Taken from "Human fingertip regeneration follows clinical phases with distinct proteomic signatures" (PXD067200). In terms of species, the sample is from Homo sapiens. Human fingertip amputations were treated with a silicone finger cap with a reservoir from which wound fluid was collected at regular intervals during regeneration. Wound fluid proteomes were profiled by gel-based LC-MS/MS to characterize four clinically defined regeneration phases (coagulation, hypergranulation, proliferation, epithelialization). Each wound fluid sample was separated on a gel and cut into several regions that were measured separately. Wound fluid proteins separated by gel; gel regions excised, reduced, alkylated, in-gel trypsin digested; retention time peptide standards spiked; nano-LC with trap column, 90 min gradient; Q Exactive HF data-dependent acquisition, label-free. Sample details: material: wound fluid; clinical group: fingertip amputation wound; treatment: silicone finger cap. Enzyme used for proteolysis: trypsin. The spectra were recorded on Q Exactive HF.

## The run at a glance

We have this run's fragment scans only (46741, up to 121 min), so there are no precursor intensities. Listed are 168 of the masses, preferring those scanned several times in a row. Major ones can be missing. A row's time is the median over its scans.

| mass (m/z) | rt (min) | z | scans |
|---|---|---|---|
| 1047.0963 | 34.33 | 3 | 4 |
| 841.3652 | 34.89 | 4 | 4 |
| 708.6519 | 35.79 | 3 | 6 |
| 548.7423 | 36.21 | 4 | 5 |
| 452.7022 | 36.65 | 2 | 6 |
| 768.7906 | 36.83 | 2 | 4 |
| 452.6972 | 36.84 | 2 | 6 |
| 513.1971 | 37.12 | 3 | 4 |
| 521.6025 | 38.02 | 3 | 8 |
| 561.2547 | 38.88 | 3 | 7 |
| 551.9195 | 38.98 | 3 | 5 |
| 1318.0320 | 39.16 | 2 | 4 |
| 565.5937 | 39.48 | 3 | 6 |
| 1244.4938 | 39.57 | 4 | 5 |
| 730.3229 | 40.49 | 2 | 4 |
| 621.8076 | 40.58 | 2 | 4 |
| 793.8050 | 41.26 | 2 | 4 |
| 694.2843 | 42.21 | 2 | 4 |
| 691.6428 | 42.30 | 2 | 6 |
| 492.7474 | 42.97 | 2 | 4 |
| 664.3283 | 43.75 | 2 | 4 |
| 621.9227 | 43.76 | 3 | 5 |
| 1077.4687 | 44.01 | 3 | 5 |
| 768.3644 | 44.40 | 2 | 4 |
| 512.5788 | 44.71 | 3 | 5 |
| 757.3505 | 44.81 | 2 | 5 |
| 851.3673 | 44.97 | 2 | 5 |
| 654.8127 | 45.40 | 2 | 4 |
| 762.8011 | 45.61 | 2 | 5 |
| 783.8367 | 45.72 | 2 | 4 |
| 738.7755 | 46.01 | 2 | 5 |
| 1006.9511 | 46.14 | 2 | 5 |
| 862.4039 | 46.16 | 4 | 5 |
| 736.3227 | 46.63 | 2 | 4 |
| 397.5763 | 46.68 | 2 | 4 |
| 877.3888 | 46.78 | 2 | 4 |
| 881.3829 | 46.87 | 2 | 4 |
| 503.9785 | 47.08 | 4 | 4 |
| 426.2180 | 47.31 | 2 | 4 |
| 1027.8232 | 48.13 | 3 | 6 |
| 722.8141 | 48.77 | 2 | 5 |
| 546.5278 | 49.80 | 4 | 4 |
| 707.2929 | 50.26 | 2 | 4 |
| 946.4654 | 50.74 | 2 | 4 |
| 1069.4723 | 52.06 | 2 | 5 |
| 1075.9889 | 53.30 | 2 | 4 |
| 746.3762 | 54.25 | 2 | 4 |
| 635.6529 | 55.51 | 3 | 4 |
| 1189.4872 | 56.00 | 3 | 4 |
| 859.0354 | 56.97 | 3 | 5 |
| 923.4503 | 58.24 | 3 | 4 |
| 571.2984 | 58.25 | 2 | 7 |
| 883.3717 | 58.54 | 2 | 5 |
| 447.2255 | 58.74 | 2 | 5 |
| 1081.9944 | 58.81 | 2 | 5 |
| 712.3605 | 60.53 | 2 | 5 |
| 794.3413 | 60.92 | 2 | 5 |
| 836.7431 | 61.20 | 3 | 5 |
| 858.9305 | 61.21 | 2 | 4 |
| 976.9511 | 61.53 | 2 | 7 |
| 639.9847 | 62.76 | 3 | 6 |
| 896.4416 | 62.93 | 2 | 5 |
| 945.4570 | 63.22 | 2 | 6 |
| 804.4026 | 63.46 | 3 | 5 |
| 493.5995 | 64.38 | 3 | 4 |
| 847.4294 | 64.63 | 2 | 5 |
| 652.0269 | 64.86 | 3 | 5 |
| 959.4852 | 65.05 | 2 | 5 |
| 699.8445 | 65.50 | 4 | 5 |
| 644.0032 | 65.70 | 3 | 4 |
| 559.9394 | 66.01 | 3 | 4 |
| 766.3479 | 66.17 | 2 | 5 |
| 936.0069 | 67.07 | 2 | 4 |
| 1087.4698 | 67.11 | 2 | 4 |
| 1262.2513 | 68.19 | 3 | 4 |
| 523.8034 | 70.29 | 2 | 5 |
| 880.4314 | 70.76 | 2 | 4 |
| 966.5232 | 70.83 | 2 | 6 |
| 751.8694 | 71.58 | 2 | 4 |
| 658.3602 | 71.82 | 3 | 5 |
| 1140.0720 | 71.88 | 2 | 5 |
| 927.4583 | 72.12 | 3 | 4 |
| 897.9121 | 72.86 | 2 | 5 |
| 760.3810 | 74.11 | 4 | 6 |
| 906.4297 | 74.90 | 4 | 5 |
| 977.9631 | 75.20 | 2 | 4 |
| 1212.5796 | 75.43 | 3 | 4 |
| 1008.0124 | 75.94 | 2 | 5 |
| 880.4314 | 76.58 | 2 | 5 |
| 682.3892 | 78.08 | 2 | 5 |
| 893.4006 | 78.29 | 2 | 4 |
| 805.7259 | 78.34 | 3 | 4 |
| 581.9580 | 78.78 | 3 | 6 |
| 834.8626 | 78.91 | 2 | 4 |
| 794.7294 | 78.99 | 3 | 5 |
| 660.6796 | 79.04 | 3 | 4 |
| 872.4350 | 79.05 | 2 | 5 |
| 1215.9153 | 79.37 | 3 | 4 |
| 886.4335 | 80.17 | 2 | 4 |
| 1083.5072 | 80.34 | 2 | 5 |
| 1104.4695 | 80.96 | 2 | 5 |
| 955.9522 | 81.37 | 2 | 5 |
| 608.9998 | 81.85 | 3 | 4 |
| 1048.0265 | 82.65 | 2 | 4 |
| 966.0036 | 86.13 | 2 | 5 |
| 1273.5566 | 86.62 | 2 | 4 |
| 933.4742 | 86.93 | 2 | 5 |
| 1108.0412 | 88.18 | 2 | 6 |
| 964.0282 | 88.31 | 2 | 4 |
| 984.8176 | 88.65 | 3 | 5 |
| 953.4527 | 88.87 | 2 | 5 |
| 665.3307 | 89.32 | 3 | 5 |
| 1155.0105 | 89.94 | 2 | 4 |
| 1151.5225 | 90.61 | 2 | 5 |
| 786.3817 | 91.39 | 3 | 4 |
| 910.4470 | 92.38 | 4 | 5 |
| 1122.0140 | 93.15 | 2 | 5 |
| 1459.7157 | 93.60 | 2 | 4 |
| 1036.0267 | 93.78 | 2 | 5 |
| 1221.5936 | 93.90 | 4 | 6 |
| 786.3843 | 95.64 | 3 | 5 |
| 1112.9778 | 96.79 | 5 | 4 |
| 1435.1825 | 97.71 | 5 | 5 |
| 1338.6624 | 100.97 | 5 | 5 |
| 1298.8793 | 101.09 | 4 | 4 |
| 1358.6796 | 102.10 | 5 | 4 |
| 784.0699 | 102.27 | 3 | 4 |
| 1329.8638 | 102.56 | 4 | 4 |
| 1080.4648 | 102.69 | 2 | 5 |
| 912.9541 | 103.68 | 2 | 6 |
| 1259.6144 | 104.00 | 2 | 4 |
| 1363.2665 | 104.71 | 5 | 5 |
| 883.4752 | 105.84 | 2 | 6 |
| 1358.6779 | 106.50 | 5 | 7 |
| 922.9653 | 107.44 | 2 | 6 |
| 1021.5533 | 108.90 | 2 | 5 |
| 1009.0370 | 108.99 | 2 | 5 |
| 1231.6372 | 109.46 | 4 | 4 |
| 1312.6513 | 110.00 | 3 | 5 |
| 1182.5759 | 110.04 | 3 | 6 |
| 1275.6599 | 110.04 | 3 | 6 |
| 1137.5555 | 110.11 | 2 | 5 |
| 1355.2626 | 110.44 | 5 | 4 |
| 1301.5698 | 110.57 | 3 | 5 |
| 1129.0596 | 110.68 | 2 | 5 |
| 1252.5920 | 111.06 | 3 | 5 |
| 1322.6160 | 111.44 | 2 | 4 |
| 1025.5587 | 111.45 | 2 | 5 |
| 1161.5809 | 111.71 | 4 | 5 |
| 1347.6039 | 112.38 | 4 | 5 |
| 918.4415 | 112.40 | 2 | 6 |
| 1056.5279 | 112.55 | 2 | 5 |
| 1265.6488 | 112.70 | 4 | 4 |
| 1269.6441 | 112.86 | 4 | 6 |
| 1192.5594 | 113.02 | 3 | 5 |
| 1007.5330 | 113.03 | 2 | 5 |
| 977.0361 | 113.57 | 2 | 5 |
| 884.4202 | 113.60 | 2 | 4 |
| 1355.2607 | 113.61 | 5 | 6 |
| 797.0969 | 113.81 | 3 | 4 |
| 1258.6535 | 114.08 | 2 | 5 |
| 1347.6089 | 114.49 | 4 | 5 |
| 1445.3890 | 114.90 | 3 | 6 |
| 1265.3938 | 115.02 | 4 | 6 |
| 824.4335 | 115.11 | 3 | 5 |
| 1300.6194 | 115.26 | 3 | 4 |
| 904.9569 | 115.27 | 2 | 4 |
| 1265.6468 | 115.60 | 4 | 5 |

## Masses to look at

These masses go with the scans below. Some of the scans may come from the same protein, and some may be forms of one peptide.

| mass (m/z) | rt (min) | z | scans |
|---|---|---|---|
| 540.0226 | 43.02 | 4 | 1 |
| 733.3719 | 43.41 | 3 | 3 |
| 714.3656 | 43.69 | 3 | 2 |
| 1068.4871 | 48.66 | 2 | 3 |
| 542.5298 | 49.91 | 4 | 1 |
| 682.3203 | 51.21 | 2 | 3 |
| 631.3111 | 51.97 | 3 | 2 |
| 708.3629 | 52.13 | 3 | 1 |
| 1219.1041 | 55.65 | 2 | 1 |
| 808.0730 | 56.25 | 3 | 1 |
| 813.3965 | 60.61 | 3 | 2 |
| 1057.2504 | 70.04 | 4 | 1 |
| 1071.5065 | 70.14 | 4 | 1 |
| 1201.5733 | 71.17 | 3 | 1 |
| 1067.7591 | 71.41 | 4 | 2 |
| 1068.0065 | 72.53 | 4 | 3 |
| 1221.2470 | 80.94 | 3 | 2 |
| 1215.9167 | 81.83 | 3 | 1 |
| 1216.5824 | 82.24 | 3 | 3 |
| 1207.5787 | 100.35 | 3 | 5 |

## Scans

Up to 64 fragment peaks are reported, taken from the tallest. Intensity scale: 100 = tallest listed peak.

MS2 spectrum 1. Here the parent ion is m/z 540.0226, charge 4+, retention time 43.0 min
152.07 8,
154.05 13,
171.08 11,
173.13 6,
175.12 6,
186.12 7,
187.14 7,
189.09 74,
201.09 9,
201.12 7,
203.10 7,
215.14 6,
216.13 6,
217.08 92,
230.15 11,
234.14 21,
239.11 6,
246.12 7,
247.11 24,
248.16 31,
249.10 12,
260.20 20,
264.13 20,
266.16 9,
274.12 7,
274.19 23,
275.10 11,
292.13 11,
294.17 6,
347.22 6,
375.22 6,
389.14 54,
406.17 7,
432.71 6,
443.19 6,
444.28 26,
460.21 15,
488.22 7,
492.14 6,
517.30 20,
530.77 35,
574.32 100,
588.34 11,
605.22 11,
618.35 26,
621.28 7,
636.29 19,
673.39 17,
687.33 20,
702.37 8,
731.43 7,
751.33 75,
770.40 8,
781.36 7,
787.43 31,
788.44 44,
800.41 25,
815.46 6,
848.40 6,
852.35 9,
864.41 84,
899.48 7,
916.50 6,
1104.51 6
Leading candidate: H[Oxidation]KVYAC[Carbamidomethyl]EVTHQGLSSPVTK
Probability: 0.35
Alternative assignments: HKVYAC[Carbamidomethyl]EVTH[Oxidation]QGLSSPVTK 0.25
Source protein: Immunoglobulin kappa light chain (P0DOX7) (or a close relative), if the peptide is right
Fragment ions, taking the likeliest candidate: 230.15 is y2-H2O; 248.16 is y2; 264.13 is b4-NH3²⁺; 266.16 is y5²⁺; 347.22 is y3; 444.28 is y4; 618.35 is y6; 621.28 is b10²⁺; 731.43 is y7; 788.44 is y8; 848.40 is b15-H2O²⁺; 899.48 is y9-NH3; 916.50 is y9; 1104.51 is b9

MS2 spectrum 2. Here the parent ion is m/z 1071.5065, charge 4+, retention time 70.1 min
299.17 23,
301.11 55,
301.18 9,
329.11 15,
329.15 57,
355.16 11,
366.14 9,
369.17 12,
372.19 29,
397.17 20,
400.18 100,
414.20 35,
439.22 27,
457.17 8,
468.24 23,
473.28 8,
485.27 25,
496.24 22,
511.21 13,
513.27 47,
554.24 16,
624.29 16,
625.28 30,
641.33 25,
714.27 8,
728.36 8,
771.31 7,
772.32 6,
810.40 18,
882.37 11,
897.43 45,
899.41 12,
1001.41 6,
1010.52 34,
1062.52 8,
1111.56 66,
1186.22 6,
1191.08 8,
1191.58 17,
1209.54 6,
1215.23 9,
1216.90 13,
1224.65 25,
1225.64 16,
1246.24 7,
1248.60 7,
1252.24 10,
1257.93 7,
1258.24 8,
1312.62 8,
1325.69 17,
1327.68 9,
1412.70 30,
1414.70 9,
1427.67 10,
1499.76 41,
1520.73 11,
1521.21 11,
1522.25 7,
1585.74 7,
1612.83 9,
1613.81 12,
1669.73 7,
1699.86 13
Leading candidate: VDNALQSGNSQESVTEQDSKDSTYSLSSTLTLSK[Carbamidomethyl]ADYEK
Probability: 0.90
Source protein: Immunoglobulin kappa light chain (P0DOX7) (or a close relative)
Fragment ions: 299.17 is NAL internal; 301.11 is DNA internal; 329.15 is b3; 372.19 is a4; 400.18 is b4; 414.20 is DNAL internal; 439.22 is y3; 485.27 is a5; 496.24 is b5-NH3; 513.27 is b5; 554.24 is y4; 624.29 is b6-NH3; 625.28 is y5; 641.33 is b6; 728.36 is b7; 810.40 is y6; 897.43 is y7; 899.41 is b9; 1010.52 is y8; 1111.56 is y9; 1191.08 is y21²⁺; 1191.58 is y21²⁺ isotope; 1224.65 is y10; 1248.60 is y22²⁺; 1312.62 is y23²⁺; 1325.69 is y11; 1412.70 is y12; 1427.67 is y25²⁺; 1499.76 is y13; 1520.73 is y27²⁺; 1612.83 is y14; 1699.86 is y15

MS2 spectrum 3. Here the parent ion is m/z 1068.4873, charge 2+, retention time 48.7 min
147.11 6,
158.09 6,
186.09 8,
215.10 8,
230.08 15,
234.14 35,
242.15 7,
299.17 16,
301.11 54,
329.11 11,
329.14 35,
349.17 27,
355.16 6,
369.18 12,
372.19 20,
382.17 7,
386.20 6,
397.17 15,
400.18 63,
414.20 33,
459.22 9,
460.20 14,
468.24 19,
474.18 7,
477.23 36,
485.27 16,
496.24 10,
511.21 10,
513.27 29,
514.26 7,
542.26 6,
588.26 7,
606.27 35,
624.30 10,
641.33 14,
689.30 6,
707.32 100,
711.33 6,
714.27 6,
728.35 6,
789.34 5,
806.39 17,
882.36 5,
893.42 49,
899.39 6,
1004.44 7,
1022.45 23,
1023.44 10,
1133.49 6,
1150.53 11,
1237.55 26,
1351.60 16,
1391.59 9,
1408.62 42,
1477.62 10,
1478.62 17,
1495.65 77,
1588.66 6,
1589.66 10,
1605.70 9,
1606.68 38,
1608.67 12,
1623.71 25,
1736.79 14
Relative to scan 2, this peptide measures about 2147.04 Da lighter. Shared peaks include that scan's b3, b4, b5, b6 and b7.
Leading candidate: VDNALQSGNSQESVTEQDSK
Probability: 0.99
Source protein: Immunoglobulin kappa light chain (P0DOX7) (or a close relative)
Fragment ions: 147.11 is y1; 158.09 is NA-CO internal; 186.09 is NA internal; 215.10 is b2; 230.08 is DN internal; 234.14 is y2; 242.15 is LQ internal; 299.17 is NAL internal; 301.11 is DNA internal; 329.14 is b3; 349.17 is y3; 372.19 is a4; 382.17 is b4-H2O; 386.20 is LQSG internal; 400.18 is b4; 414.20 is DNAL internal; 459.22 is y4-H2O; 460.20 is y4-NH3; 474.18 is TEQD internal; 477.23 is y4; 485.27 is a5; 496.24 is b5-NH3; 513.27 is b5; 588.26 is y5-H2O; 606.27 is y5; 624.30 is b6-NH3; 641.33 is b6; 689.30 is y6-H2O; 707.32 is y6; 711.33 is b7-NH3; 728.35 is b7; 806.39 is y7; 893.42 is y8; 1022.45 is y9; 1133.49 is y10-NH3; 1150.53 is y10; 1237.55 is y11; 1351.60 is y12; 1391.59 is y13-NH3; 1408.62 is y13; 1478.62 is y14-NH3; 1495.65 is y14; 1605.70 is y15-H2O; 1606.68 is y15-NH3; 1623.71 is y15; 1736.79 is y16

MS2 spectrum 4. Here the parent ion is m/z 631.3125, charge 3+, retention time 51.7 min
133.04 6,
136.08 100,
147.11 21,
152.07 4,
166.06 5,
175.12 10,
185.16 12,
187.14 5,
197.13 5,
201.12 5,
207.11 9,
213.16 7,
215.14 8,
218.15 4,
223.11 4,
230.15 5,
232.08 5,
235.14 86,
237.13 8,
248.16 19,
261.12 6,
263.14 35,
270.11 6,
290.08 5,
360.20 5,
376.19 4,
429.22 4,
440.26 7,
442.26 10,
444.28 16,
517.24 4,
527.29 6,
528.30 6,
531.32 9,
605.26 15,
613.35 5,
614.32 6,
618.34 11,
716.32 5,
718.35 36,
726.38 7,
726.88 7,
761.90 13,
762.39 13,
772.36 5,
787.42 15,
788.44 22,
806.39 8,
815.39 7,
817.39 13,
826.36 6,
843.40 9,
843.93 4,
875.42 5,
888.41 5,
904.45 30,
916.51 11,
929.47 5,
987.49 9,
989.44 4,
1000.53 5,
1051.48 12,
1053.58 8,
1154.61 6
Leading candidate: no confident match

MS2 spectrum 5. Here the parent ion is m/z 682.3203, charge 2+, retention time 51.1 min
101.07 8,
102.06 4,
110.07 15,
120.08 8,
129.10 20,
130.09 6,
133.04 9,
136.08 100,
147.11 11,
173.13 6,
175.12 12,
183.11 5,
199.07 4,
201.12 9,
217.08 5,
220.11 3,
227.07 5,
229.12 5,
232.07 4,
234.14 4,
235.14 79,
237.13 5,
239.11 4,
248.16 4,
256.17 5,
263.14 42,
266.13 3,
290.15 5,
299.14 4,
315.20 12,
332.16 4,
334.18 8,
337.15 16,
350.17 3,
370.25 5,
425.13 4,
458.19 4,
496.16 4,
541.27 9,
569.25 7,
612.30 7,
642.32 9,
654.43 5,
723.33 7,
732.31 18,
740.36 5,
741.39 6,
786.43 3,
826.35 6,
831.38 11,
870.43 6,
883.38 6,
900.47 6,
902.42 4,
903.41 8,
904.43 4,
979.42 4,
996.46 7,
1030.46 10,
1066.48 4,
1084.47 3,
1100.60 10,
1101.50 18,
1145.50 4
Leading candidate: VYAC[Carbamidomethyl]EVTHQGLS
Probability: 0.99
Source protein: Immunoglobulin kappa light chain (P0DOX7) (or a close relative)
Fragment ions: 101.07 is Imm-Q; 102.06 is Imm-E; 110.07 is Imm-H; 133.04 is Imm-C(cam); 136.08 is Imm-Y; 201.12 is y2-H2O; 229.12 is EV internal; 232.07 is AC[Carbamidomethyl] internal; 235.14 is a2; 239.11 is TH internal; 263.14 is b2; 266.13 is HQ internal; 334.18 is b3; 541.27 is y5; 642.32 is y6; 741.39 is y7; 870.43 is y8; 1030.46 is y9; 1084.47 is y10-NH3; 1101.50 is y10; 1145.50 is b10

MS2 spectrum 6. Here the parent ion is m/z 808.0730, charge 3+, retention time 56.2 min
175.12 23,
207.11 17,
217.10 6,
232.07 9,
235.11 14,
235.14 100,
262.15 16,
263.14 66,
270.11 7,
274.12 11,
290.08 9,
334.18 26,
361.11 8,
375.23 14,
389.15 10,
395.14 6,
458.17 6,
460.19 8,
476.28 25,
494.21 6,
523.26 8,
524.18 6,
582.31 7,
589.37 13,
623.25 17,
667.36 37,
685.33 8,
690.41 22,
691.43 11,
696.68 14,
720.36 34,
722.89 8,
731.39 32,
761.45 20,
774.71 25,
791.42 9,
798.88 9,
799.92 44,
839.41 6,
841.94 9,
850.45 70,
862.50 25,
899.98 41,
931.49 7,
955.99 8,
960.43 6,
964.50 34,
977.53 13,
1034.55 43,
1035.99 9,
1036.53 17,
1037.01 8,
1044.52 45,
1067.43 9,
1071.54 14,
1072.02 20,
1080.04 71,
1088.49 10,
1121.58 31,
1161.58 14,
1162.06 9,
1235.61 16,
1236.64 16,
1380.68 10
Leading candidate: VYAC[Carbamidomethyl]EVTHQGLSSPVTK[Trimethyl]SFNR
Probability: 0.30
Source protein: Immunoglobulin kappa light chain (P0DOX7) (or a close relative), if the peptide is right
Fragment ions: 175.12 is y1; 235.14 is a2; 263.14 is b2; 334.18 is b3; 389.15 is C[Carbamidomethyl]EV internal; 395.14 is YAC[Carbamidomethyl] internal; 460.19 is AC[Carbamidomethyl]EV internal; 494.21 is b4; 523.26 is y4; 524.18 is YAC[Carbamidomethyl]E internal; 623.25 is b5; 722.89 is y13-H2O²⁺; 791.42 is y14-H2O²⁺; 841.94 is y15-H2O²⁺; 955.99 is y17-H2O²⁺; 960.43 is b8; 1071.54 is y19-H2O²⁺; 1072.02 is y19-NH3²⁺; 1088.49 is b9; 1162.06 is y20²⁺

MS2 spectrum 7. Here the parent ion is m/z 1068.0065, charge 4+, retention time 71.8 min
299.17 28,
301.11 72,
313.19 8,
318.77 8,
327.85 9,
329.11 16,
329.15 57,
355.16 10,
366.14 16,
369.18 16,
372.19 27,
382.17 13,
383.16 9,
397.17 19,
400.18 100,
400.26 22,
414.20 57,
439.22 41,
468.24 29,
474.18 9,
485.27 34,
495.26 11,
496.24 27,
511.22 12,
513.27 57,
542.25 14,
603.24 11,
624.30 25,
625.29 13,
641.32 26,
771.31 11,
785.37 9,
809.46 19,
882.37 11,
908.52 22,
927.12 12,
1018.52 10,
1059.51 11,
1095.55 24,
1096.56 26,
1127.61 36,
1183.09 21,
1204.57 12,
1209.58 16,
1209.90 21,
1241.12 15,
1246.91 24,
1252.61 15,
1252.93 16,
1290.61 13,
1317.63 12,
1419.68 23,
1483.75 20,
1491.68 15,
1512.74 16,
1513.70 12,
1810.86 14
Leading candidate: unknown

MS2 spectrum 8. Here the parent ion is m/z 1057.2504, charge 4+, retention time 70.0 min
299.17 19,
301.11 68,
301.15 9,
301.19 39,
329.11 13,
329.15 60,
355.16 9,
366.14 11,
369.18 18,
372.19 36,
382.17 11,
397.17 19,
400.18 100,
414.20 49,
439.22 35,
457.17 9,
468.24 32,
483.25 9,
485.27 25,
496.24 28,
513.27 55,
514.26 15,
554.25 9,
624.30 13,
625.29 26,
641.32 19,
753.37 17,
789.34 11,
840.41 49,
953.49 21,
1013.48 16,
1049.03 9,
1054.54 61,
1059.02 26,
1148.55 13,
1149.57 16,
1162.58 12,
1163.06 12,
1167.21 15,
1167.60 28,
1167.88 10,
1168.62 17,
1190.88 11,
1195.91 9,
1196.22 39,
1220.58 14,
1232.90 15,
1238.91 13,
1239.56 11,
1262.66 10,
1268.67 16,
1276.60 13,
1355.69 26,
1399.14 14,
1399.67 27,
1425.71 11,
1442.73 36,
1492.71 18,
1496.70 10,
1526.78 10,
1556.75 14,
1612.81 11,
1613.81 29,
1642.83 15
Relative to scan 2, this peptide measures about 57.02 Da lighter. Shared peaks include that scan's b3, b4, b5, b6, y3, y4 and y5. Moved by the same mass: scan 2's y6 to 753.37, y7 to 840.41, y8 to 953.49, y9 to 1054.54, y11 to 1268.67.
Leading candidate: VDNALQSGNSQESVTEQDSKDSTYSLSSTLTLSKADYEK
Probability: 0.90
Source protein: Immunoglobulin kappa light chain (P0DOX7) (or a close relative)
Fragment ions: 299.17 is NAL internal; 301.11 is DNA internal; 301.15 is a3; 329.15 is b3; 372.19 is a4; 382.17 is b4-H2O; 400.18 is b4; 414.20 is DNAL internal; 439.22 is y3; 468.24 is y8-H2O²⁺; 485.27 is a5; 496.24 is b5-NH3; 513.27 is b5; 554.25 is y4; 624.30 is b6-NH3; 625.29 is y5; 641.32 is b6; 753.37 is y6; 840.41 is y7; 953.49 is y8; 1054.54 is y9; 1162.58 is y21²⁺; 1268.67 is y11; 1355.69 is y12; 1399.14 is y25²⁺; 1425.71 is y13-NH3; 1442.73 is y13; 1556.75 is y28²⁺; 1642.83 is y15

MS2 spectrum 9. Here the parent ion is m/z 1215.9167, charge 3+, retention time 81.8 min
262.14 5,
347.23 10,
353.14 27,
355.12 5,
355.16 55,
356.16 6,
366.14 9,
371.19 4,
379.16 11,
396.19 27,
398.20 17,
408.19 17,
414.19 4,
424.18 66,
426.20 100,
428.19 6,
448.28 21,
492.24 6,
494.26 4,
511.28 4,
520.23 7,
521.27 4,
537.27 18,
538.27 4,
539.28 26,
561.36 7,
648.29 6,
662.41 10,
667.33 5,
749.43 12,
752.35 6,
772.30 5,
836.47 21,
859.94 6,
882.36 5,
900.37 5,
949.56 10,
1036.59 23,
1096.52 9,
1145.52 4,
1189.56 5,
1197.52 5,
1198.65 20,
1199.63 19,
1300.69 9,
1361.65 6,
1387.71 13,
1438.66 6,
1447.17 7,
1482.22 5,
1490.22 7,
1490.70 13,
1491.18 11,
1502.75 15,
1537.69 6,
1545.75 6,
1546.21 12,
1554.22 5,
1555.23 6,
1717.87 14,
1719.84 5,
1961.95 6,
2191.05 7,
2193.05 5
Leading candidate: [Delta:H(2)C(2)]-VDNALQSGNSQESVTEQDSKDSTYSLSSTLTLSK
Probability: 0.85
Source protein: Immunoglobulin kappa light chain (P0DOX7) (or a close relative)
Fragment ions: 347.23 is y3; 355.16 is b3; 398.20 is a4; 408.19 is b4-H2O; 414.19 is DNAL internal; 426.20 is b4; 448.28 is y4; 511.28 is a5; 521.27 is b5-H2O; 539.28 is b5; 561.36 is y5; 662.41 is y6; 749.43 is y7; 836.47 is y8; 949.56 is y9; 1036.59 is y10; 1199.63 is y11; 1300.69 is y12; 1387.71 is y13; 1438.66 is b14-NH3; 1490.22 is y28²⁺; 1502.75 is y14; 1554.22 is y29²⁺; 1717.87 is y16; 2191.05 is y20

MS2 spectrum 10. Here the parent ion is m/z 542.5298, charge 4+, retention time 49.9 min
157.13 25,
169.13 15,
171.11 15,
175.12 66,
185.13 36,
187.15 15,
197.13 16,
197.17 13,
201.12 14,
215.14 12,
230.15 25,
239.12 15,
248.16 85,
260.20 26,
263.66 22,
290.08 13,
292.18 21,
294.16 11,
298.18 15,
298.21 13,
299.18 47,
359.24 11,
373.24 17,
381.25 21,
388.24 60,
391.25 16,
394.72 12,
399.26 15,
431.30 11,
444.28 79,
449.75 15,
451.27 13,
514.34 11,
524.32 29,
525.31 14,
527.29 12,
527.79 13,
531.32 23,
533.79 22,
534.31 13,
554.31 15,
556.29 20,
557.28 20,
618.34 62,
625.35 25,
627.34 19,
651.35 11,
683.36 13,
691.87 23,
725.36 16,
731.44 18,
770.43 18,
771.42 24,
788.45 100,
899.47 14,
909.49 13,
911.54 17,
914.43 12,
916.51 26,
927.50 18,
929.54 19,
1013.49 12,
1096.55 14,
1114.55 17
Leading candidate: [Delta:H(2)C(2)]-HKVYAC[Carbamidomethyl]EVTHQGLSSPVTK
Probability: 0.70
Source protein: Immunoglobulin kappa light chain (P0DOX7) (or a close relative), if the peptide is right
Fragment ions: 169.13 is PV-CO internal; 171.11 is GL internal; 197.13 is PV internal; 201.12 is VT internal; 230.15 is y2-H2O; 239.12 is TH internal; 248.16 is y2; 290.08 is C[Carbamidomethyl]E internal; 292.18 is b2; 298.18 is PVT internal; 373.24 is b3-H2O; 391.25 is b3; 394.72 is y8²⁺; 444.28 is y4; 449.75 is y9-H2O²⁺; 527.29 is y10²⁺; 527.79 is y10²⁺ isotope; 531.32 is y5; 554.31 is b4; 618.34 is y6; 625.35 is b5; 627.34 is y12²⁺; 683.36 is y13-NH3²⁺; 691.87 is y13²⁺; 731.44 is y7; 770.43 is y8-H2O; 771.42 is y8-NH3; 788.45 is y8; 899.47 is y9-NH3; 914.43 is b7; 916.51 is y9; 1013.49 is b8; 1114.55 is b9

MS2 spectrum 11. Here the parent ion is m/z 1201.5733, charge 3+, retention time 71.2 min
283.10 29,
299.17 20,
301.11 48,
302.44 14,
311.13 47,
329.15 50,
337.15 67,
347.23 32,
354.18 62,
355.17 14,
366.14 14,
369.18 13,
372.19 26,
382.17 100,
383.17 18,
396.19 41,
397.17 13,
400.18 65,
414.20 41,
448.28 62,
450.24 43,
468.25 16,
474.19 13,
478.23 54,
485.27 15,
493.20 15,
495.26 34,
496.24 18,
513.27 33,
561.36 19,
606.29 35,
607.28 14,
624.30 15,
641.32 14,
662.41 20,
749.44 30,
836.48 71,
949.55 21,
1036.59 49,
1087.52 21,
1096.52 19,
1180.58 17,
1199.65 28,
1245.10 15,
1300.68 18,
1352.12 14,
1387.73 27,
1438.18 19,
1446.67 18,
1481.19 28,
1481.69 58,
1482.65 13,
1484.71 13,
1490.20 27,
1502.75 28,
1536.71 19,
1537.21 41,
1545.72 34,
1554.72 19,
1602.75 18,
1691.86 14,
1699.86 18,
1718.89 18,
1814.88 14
Leading candidate: VDNALQSGNSQESVTEQ[Ammonia-loss]DSKDSTYSLSSTLTLSK
Probability: 0.35
Source protein: Immunoglobulin kappa light chain (P0DOX7) (or a close relative), if the peptide is right
Fragment ions: 299.17 is NAL internal; 301.11 is DNA internal; 311.13 is b3-H2O; 329.15 is b3; 347.23 is y3; 372.19 is a4; 382.17 is b4-H2O; 400.18 is b4; 414.20 is DNAL internal; 448.28 is y4; 485.27 is a5; 495.26 is b5-H2O; 496.24 is b5-NH3; 513.27 is b5; 561.36 is y5; 624.30 is b6-NH3; 641.32 is b6; 662.41 is y6; 749.44 is y7; 836.48 is y8; 949.55 is y9; 1036.59 is y10; 1087.52 is y20²⁺; 1180.58 is y22²⁺; 1199.65 is y11; 1245.10 is y23²⁺; 1387.73 is y13; 1438.18 is y27²⁺; 1481.69 is y28²⁺; 1502.75 is y14; 1536.71 is y29-H2O²⁺; 1537.21 is y29-NH3²⁺; 1545.72 is y29²⁺; 1699.86 is y16-H2O; 1814.88 is y17-H2O

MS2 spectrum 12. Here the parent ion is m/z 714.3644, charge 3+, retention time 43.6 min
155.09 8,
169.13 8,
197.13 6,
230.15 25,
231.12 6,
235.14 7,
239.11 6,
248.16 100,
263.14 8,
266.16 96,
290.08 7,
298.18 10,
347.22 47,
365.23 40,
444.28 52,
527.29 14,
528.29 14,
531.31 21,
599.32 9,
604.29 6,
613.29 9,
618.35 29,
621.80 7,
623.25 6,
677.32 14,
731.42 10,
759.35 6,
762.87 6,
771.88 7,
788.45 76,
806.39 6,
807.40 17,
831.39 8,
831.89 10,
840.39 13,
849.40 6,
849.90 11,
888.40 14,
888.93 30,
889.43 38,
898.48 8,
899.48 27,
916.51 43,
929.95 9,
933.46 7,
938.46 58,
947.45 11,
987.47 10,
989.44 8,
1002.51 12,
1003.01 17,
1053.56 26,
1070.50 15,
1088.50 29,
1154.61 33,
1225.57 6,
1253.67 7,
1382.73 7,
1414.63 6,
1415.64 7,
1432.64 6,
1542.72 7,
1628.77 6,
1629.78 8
Leading candidate: HKVYAC[Carbamidomethyl]EVTHQGLSSPVTK
Probability: 0.99
Source protein: Immunoglobulin kappa light chain (P0DOX7) (or a close relative)
Fragment ions: 169.13 is PV-CO internal; 197.13 is PV internal; 230.15 is y2-H2O; 235.14 is VY-CO internal; 239.11 is TH internal; 248.16 is y2; 263.14 is VY internal; 266.16 is b2; 290.08 is C[Carbamidomethyl]E internal; 298.18 is PVT internal; 347.22 is b3-H2O; 365.23 is b3; 444.28 is y4; 527.29 is y10²⁺; 528.29 is b4; 531.31 is y5; 599.32 is b5; 604.29 is b10-H2O²⁺; 613.29 is b10²⁺; 618.35 is y6; 677.32 is b11²⁺; 731.42 is y7; 759.35 is b6; 762.87 is y14-H2O²⁺; 771.88 is y14²⁺; 788.45 is y8; 807.40 is y15²⁺; 840.39 is b15-H2O²⁺; 849.40 is b15²⁺; 849.90 is b15²⁺ isotope; 888.40 is b7; 888.93 is y16²⁺; 889.43 is b16-NH3²⁺; 898.48 is y9-H2O; 899.48 is y9-NH3; 916.51 is y9; 929.95 is y17-NH3²⁺; 938.46 is y17²⁺; 947.45 is b17²⁺; 987.47 is b8; 1002.51 is y18²⁺; 1003.01 is y18²⁺ isotope; 1053.56 is y10; 1070.50 is b9-H2O; 1088.50 is b9; 1154.61 is y11; 1225.57 is b10; 1253.67 is y12; 1382.73 is y13

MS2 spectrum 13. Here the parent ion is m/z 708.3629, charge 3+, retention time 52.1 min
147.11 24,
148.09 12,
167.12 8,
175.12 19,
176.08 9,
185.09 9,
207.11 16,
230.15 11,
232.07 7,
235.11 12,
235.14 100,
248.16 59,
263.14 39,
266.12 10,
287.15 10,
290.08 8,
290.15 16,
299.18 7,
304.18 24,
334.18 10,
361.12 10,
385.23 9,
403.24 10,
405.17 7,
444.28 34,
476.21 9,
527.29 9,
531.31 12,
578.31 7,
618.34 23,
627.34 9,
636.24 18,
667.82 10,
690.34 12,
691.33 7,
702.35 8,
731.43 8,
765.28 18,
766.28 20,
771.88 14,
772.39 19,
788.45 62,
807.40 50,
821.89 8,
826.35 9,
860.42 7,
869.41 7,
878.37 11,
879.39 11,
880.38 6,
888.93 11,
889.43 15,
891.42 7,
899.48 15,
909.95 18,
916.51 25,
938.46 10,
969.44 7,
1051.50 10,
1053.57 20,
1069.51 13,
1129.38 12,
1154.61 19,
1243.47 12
Leading candidate: no confident match

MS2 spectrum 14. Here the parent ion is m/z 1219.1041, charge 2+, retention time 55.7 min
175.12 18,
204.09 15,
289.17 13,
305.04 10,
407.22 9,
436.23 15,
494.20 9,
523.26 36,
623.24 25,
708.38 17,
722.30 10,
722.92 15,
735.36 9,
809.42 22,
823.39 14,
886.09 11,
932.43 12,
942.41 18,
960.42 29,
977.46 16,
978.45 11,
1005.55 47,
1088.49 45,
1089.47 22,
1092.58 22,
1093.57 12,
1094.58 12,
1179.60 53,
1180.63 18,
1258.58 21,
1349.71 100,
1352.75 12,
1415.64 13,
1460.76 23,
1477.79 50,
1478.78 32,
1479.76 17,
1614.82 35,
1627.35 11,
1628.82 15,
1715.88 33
Leading candidate: VYAC[Carbamidomethyl]EVTHQGLSSPVTK[Carbamidomethyl]SFNR
Probability: 0.90
Source protein: Immunoglobulin kappa light chain (P0DOX7) (or a close relative)
Fragment ions: 175.12 is y1; 289.17 is y2; 436.23 is y3; 494.20 is b4; 523.26 is y4; 623.24 is b5; 708.38 is y5; 809.42 is y6; 932.43 is a8; 942.41 is b8-H2O; 960.42 is b8; 1005.55 is y8; 1088.49 is b9; 1092.58 is y9; 1179.60 is y10; 1258.58 is b11; 1349.71 is y12; 1415.64 is b13-NH3; 1460.76 is y13-NH3; 1477.79 is y13; 1614.82 is y14; 1715.88 is y15

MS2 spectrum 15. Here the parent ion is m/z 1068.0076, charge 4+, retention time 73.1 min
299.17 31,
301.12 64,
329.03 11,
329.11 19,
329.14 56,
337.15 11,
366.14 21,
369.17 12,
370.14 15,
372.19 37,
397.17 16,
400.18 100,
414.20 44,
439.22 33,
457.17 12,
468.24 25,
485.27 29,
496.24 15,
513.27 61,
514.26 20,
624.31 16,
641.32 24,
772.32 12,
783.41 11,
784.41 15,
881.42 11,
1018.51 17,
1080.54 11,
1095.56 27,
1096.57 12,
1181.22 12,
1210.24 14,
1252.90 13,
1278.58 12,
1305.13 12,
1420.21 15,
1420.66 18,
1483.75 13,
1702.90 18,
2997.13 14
Leading candidate: no peptide assigned

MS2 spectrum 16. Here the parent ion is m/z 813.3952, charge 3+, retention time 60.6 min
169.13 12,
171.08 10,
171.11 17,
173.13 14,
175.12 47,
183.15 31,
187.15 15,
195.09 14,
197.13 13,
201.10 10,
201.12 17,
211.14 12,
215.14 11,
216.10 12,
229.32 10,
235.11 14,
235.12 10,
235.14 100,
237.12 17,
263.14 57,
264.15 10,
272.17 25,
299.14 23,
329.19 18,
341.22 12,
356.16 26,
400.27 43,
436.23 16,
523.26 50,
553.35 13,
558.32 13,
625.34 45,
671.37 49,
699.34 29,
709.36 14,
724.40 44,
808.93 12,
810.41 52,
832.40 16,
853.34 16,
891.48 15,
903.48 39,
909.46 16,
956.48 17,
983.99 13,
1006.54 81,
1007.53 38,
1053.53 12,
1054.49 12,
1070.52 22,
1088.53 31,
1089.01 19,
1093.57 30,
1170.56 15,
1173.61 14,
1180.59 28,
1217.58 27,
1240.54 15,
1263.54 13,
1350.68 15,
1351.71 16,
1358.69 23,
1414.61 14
Compared with scan 14, the neutral mass is about 0.97 Da heavier. Recurring here: scan 14's y1, y3 and y4. Moved by the same mass: scan 14's y5 to 709.36, y8 to 1006.54, y9 to 1093.57, y10 to 1180.59.
Leading candidate: VYAC[Carbamidomethyl]EVTHQGLSSPVTK[Carboxymethyl]SFNR
Probability: 0.75
Source protein: Immunoglobulin kappa light chain (P0DOX7) (or a close relative), if the peptide is right
Fragment ions: 175.12 is y1; 235.14 is a2; 263.14 is b2; 436.23 is y3; 523.26 is y4; 709.36 is y5; 810.41 is y6; 1006.54 is y8; 1088.53 is y19²⁺; 1093.57 is y9; 1180.59 is y10

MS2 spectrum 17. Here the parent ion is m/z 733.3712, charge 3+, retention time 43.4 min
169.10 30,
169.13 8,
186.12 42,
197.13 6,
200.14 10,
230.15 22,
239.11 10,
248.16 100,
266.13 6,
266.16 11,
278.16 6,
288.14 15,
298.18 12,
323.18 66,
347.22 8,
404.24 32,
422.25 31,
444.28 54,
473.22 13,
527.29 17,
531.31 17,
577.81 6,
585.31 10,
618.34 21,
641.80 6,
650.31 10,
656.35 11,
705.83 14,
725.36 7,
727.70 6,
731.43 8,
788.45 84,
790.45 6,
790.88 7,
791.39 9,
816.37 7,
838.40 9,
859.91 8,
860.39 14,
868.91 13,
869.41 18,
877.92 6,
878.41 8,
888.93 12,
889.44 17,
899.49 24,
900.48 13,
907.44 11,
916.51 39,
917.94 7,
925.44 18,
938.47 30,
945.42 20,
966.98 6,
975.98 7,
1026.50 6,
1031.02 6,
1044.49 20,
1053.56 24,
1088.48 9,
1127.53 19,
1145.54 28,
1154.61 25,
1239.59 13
Against scan 12, the neutral mass is about 57.02 Da heavier. The peaks in common include that scan's y7, y8, y9, y10, y10²⁺, y11, y16²⁺ and y17²⁺. Moved by the same mass: that scan's b2 to 323.18, b3 to 422.25, b4 to 585.31, b5 to 656.35, b6 to 816.37.
Leading candidate: HK[Carbamidomethyl]VYAC[Carbamidomethyl]EVTHQGLSSPVTK
Probability: 0.60
Alternative assignments: H[Carbamidomethyl]KVYAC[Carbamidomethyl]EVTHQGLSSPVTK 0.25
Source protein: Immunoglobulin kappa light chain (P0DOX7) (or a close relative)
Fragment ions, taking the likeliest candidate: 169.13 is PV-CO internal; 197.13 is PV internal; 230.15 is y2-H2O; 239.11 is TH internal; 248.16 is y2; 266.16 is y5²⁺; 298.18 is PVT internal; 323.18 is b2; 347.22 is y3; 404.24 is b3-H2O; 422.25 is b3; 444.28 is y4; 473.22 is b7²⁺; 527.29 is y10²⁺; 531.31 is y5; 577.81 is y11²⁺; 585.31 is b4; 618.34 is y6; 641.80 is b10²⁺; 656.35 is b5; 705.83 is b11²⁺; 727.70 is precursor-NH3³⁺; 731.43 is y7; 788.45 is y8; 790.88 is b13²⁺; 816.37 is b6; 868.91 is b15-H2O²⁺; 869.41 is b15-NH3²⁺; 877.92 is b15²⁺; 888.93 is y16²⁺; 889.44 is y16²⁺ isotope; 899.49 is y9-NH3; 916.51 is y9; 938.47 is y17²⁺; 945.42 is b7; 966.98 is b17-H2O²⁺; 975.98 is b17²⁺; 1026.50 is b18²⁺; 1031.02 is y18²⁺; 1044.49 is b8; 1053.56 is y10; 1127.53 is b9-H2O; 1145.54 is b9; 1154.61 is y11

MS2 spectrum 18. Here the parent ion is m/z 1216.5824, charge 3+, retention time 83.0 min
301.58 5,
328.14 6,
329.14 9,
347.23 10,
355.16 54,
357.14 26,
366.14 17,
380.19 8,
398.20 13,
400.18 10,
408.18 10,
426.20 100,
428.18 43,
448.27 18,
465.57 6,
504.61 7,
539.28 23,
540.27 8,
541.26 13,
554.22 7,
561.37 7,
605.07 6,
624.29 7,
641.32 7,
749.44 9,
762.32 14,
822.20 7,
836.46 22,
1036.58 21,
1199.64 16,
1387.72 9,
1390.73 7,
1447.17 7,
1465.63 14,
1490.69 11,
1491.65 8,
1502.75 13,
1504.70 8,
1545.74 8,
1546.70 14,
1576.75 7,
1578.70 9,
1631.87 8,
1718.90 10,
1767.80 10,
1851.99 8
Leading candidate: [Formyl]-VDNALQSGNSQESVTEQDSKDSTYSLSSTLTLSK
Probability: 0.35
Source protein: Immunoglobulin kappa light chain (P0DOX7) (or a close relative), if the peptide is right
Fragment ions: 329.14 is a3; 347.23 is y3; 357.14 is b3; 400.18 is a4; 428.18 is b4; 448.27 is y4; 541.26 is b5; 561.37 is y5; 749.44 is y7; 836.46 is y8; 1036.58 is y10; 1199.64 is y11; 1387.72 is y13; 1502.75 is y14; 1545.74 is y29-NH3²⁺

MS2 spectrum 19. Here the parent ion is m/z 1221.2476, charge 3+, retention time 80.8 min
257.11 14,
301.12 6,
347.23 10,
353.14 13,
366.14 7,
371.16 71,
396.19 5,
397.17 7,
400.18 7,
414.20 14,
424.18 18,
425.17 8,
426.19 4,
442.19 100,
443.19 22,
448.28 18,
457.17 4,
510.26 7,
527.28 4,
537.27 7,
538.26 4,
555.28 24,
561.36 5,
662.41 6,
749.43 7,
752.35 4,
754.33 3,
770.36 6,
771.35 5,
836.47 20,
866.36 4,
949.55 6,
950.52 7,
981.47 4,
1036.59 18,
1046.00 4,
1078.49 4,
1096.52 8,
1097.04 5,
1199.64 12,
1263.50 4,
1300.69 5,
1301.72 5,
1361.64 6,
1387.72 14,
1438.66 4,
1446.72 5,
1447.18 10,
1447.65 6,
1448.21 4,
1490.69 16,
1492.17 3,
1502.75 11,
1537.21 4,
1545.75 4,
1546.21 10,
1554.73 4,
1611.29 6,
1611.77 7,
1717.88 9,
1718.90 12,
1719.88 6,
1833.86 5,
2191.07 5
Against scan 9, the neutral mass is about 15.99 Da heavier. Shared peaks include scan 9's y9, y10, y11, y12, y13, y14, y16 and y20. Moved by the same mass: scan 9's b3 to 371.16, b4 to 442.19, b5 to 555.28.
Leading candidate: [Acetyl]-VDNALQSGNSQESVTEQDSKDSTYSLSSTLTLSK
Probability: 0.85
Source protein: Immunoglobulin kappa light chain (P0DOX7) (or a close relative)
Fragment ions: 257.11 is b2; 301.12 is DNA internal; 347.23 is y3; 353.14 is b3-H2O; 371.16 is b3; 414.20 is a4; 424.18 is b4-H2O; 425.17 is b4-NH3; 442.19 is b4; 448.28 is y4; 537.27 is b5-H2O; 538.26 is b5-NH3; 555.28 is b5; 561.36 is y5; 662.41 is y6; 749.43 is y7; 752.35 is b7-H2O; 770.36 is b7; 836.47 is y8; 949.55 is y9; 1036.59 is y10; 1199.64 is y11; 1300.69 is y12; 1387.72 is y13; 1492.17 is b28-NH3²⁺; 1502.75 is y14; 1554.73 is b15-H2O; 1717.88 is y16; 2191.07 is y20

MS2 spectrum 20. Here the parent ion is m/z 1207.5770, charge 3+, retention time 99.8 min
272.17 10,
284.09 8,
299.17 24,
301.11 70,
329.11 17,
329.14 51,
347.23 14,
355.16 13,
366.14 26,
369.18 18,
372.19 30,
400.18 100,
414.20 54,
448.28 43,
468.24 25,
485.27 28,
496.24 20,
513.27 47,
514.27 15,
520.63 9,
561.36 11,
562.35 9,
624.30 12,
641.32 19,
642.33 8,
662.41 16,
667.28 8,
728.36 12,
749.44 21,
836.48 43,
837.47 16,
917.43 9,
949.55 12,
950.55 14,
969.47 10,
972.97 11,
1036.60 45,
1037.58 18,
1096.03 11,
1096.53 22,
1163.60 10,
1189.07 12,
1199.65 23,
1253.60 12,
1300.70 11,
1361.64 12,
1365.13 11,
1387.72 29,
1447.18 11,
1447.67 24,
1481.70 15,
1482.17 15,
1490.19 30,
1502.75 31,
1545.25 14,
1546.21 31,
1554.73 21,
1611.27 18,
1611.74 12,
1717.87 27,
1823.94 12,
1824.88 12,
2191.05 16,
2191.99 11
Leading candidate: VDNALQSGNSQESVTEQDSKDSTYSLSSTLTLSK isolated at M+1
Probability: 0.70
Alternative assignments: VDNALQSGNSQ[Deamidated]ESVTEQDSKDSTYSLSSTLTLSK 0.15; VDNALQSGN[Deamidated]SQESVTEQDSKDSTYSLSSTLTLSK 0.05
Source protein: Immunoglobulin kappa light chain (P0DOX7) (or a close relative)
Fragment ions, taking the likeliest candidate: 272.17 is y5-H2O²⁺; 299.17 is NAL internal; 301.11 is DNA internal; 329.14 is b3; 347.23 is y3; 372.19 is a4; 400.18 is b4; 414.20 is DNAL internal; 448.28 is y4; 485.27 is a5; 496.24 is b5-NH3; 513.27 is b5; 561.36 is y5; 624.30 is b6-NH3; 641.32 is b6; 642.33 is y12-NH3²⁺; 662.41 is y6; 728.36 is b7; 749.44 is y7; 836.48 is y8; 949.55 is y9; 950.55 is y9 isotope; 1036.60 is y10; 1096.03 is y20²⁺; 1096.53 is y20²⁺ isotope; 1189.07 is y22²⁺; 1199.65 is y11; 1253.60 is y23²⁺; 1300.70 is y12; 1387.72 is y13; 1481.70 is y28-NH3²⁺; 1490.19 is y28²⁺; 1502.75 is y14; 1717.87 is y16; 2191.05 is y20

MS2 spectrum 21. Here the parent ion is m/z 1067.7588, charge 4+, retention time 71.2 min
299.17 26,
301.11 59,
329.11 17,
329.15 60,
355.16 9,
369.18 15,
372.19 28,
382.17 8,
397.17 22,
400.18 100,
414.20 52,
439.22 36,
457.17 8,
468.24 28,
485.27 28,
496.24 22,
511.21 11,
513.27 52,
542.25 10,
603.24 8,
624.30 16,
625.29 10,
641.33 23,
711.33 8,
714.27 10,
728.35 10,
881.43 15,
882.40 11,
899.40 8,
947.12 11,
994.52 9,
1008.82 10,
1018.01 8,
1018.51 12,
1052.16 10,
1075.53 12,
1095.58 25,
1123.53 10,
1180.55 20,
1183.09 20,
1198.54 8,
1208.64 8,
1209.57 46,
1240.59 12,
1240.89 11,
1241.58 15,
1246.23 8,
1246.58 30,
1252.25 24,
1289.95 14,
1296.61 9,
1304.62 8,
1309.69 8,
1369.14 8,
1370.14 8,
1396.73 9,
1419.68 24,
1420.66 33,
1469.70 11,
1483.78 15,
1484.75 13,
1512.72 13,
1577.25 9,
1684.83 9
Leading candidate: VDNALQSGNSQESVTEQDSKDSTYSLSSTLTLSK[Trimethyl]ADYEK
Probability: 0.25
Alternative assignments: VDNALQSGNSQESVTEQDSK[Trimethyl]DSTYSLSSTLTLSKADYEK 0.05
Source protein: Immunoglobulin kappa light chain (P0DOX7) (or a close relative), if the peptide is right
Fragment ions, taking the likeliest candidate: 299.17 is NAL internal; 301.11 is DNA internal; 329.15 is b3; 372.19 is a4; 382.17 is b4-H2O; 400.18 is b4; 414.20 is DNAL internal; 439.22 is y3; 485.27 is a5; 496.24 is b5-NH3; 513.27 is b5; 624.30 is b6-NH3; 625.29 is y5; 641.33 is b6; 711.33 is b7-NH3; 728.35 is b7; 881.43 is b9-H2O; 882.40 is b9-NH3; 947.12 is y25³⁺; 1018.51 is y18²⁺; 1052.16 is y28³⁺; 1296.61 is y23-NH3²⁺; 1469.70 is y26²⁺; 1512.72 is b15-H2O

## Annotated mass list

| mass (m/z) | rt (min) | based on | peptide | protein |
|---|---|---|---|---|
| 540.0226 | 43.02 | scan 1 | H[Oxidation]KVYAC[Carbamidomethyl]EVTHQGLSSPVTK (only a guess) | Immunoglobulin kappa light chain (P0DOX7) (or a close relative), if the peptide is right |
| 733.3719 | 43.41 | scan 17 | HK[Carbamidomethyl]VYAC[Carbamidomethyl]EVTHQGLSSPVTK (site uncertain) | Immunoglobulin kappa light chain (P0DOX7) (or a close relative) |
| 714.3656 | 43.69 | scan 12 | HKVYAC[Carbamidomethyl]EVTHQGLSSPVTK | Immunoglobulin kappa light chain (P0DOX7) (or a close relative) |
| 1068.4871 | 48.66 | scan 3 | VDNALQSGNSQESVTEQDSK | Immunoglobulin kappa light chain (P0DOX7) (or a close relative) |
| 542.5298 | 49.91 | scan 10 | [Delta:H(2)C(2)]-HKVYAC[Carbamidomethyl]EVTHQGLSSPVTK (uncertain) | Immunoglobulin kappa light chain (P0DOX7) (or a close relative), if the peptide is right |
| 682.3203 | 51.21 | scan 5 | VYAC[Carbamidomethyl]EVTHQGLS | Immunoglobulin kappa light chain (P0DOX7) (or a close relative) |
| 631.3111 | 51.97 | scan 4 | unlabelled | - |
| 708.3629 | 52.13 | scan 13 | unlabelled | - |
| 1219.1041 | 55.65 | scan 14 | VYAC[Carbamidomethyl]EVTHQGLSSPVTK[Carbamidomethyl]SFNR | Immunoglobulin kappa light chain (P0DOX7) (or a close relative) |
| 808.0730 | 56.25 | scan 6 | VYAC[Carbamidomethyl]EVTHQGLSSPVTK[Trimethyl]SFNR (only a guess) | Immunoglobulin kappa light chain (P0DOX7) (or a close relative), if the peptide is right |
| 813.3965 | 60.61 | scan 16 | VYAC[Carbamidomethyl]EVTHQGLSSPVTK[Carboxymethyl]SFNR (uncertain) | Immunoglobulin kappa light chain (P0DOX7) (or a close relative), if the peptide is right |
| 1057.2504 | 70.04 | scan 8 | VDNALQSGNSQESVTEQDSKDSTYSLSSTLTLSKADYEK | Immunoglobulin kappa light chain (P0DOX7) (or a close relative) |
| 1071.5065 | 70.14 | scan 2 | VDNALQSGNSQESVTEQDSKDSTYSLSSTLTLSK[Carbamidomethyl]ADYEK | Immunoglobulin kappa light chain (P0DOX7) (or a close relative) |
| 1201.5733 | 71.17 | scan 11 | VDNALQSGNSQESVTEQ[Ammonia-loss]DSKDSTYSLSSTLTLSK (only a guess) | Immunoglobulin kappa light chain (P0DOX7) (or a close relative), if the peptide is right |
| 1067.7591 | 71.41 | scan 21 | VDNALQSGNSQESVTEQDSKDSTYSLSSTLTLSK[Trimethyl]ADYEK (only a guess) | Immunoglobulin kappa light chain (P0DOX7) (or a close relative), if the peptide is right |
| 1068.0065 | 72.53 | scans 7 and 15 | unlabelled | - |
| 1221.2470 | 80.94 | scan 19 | [Acetyl]-VDNALQSGNSQESVTEQDSKDSTYSLSSTLTLSK | Immunoglobulin kappa light chain (P0DOX7) (or a close relative) |
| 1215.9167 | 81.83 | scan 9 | [Delta:H(2)C(2)]-VDNALQSGNSQESVTEQDSKDSTYSLSSTLTLSK | Immunoglobulin kappa light chain (P0DOX7) (or a close relative) |
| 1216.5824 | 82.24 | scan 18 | [Formyl]-VDNALQSGNSQESVTEQDSKDSTYSLSSTLTLSK (only a guess) | Immunoglobulin kappa light chain (P0DOX7) (or a close relative), if the peptide is right |
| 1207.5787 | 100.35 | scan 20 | VDNALQSGNSQESVTEQDSKDSTYSLSSTLTLSK isolated at M+1 (modification uncertain) | Immunoglobulin kappa light chain (P0DOX7) (or a close relative) |

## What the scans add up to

- Scans 2, 3, 5, 8, 9, 12, 14, 17, 19 and 20: 6 peptides of Immunoglobulin kappa light chain (P0DOX7). These scans cover residues 150-211 of its 214 residues. Each could also come from a close relative. Scans 1, 6, 10, 11, 16, 18 and 21 may belong here too.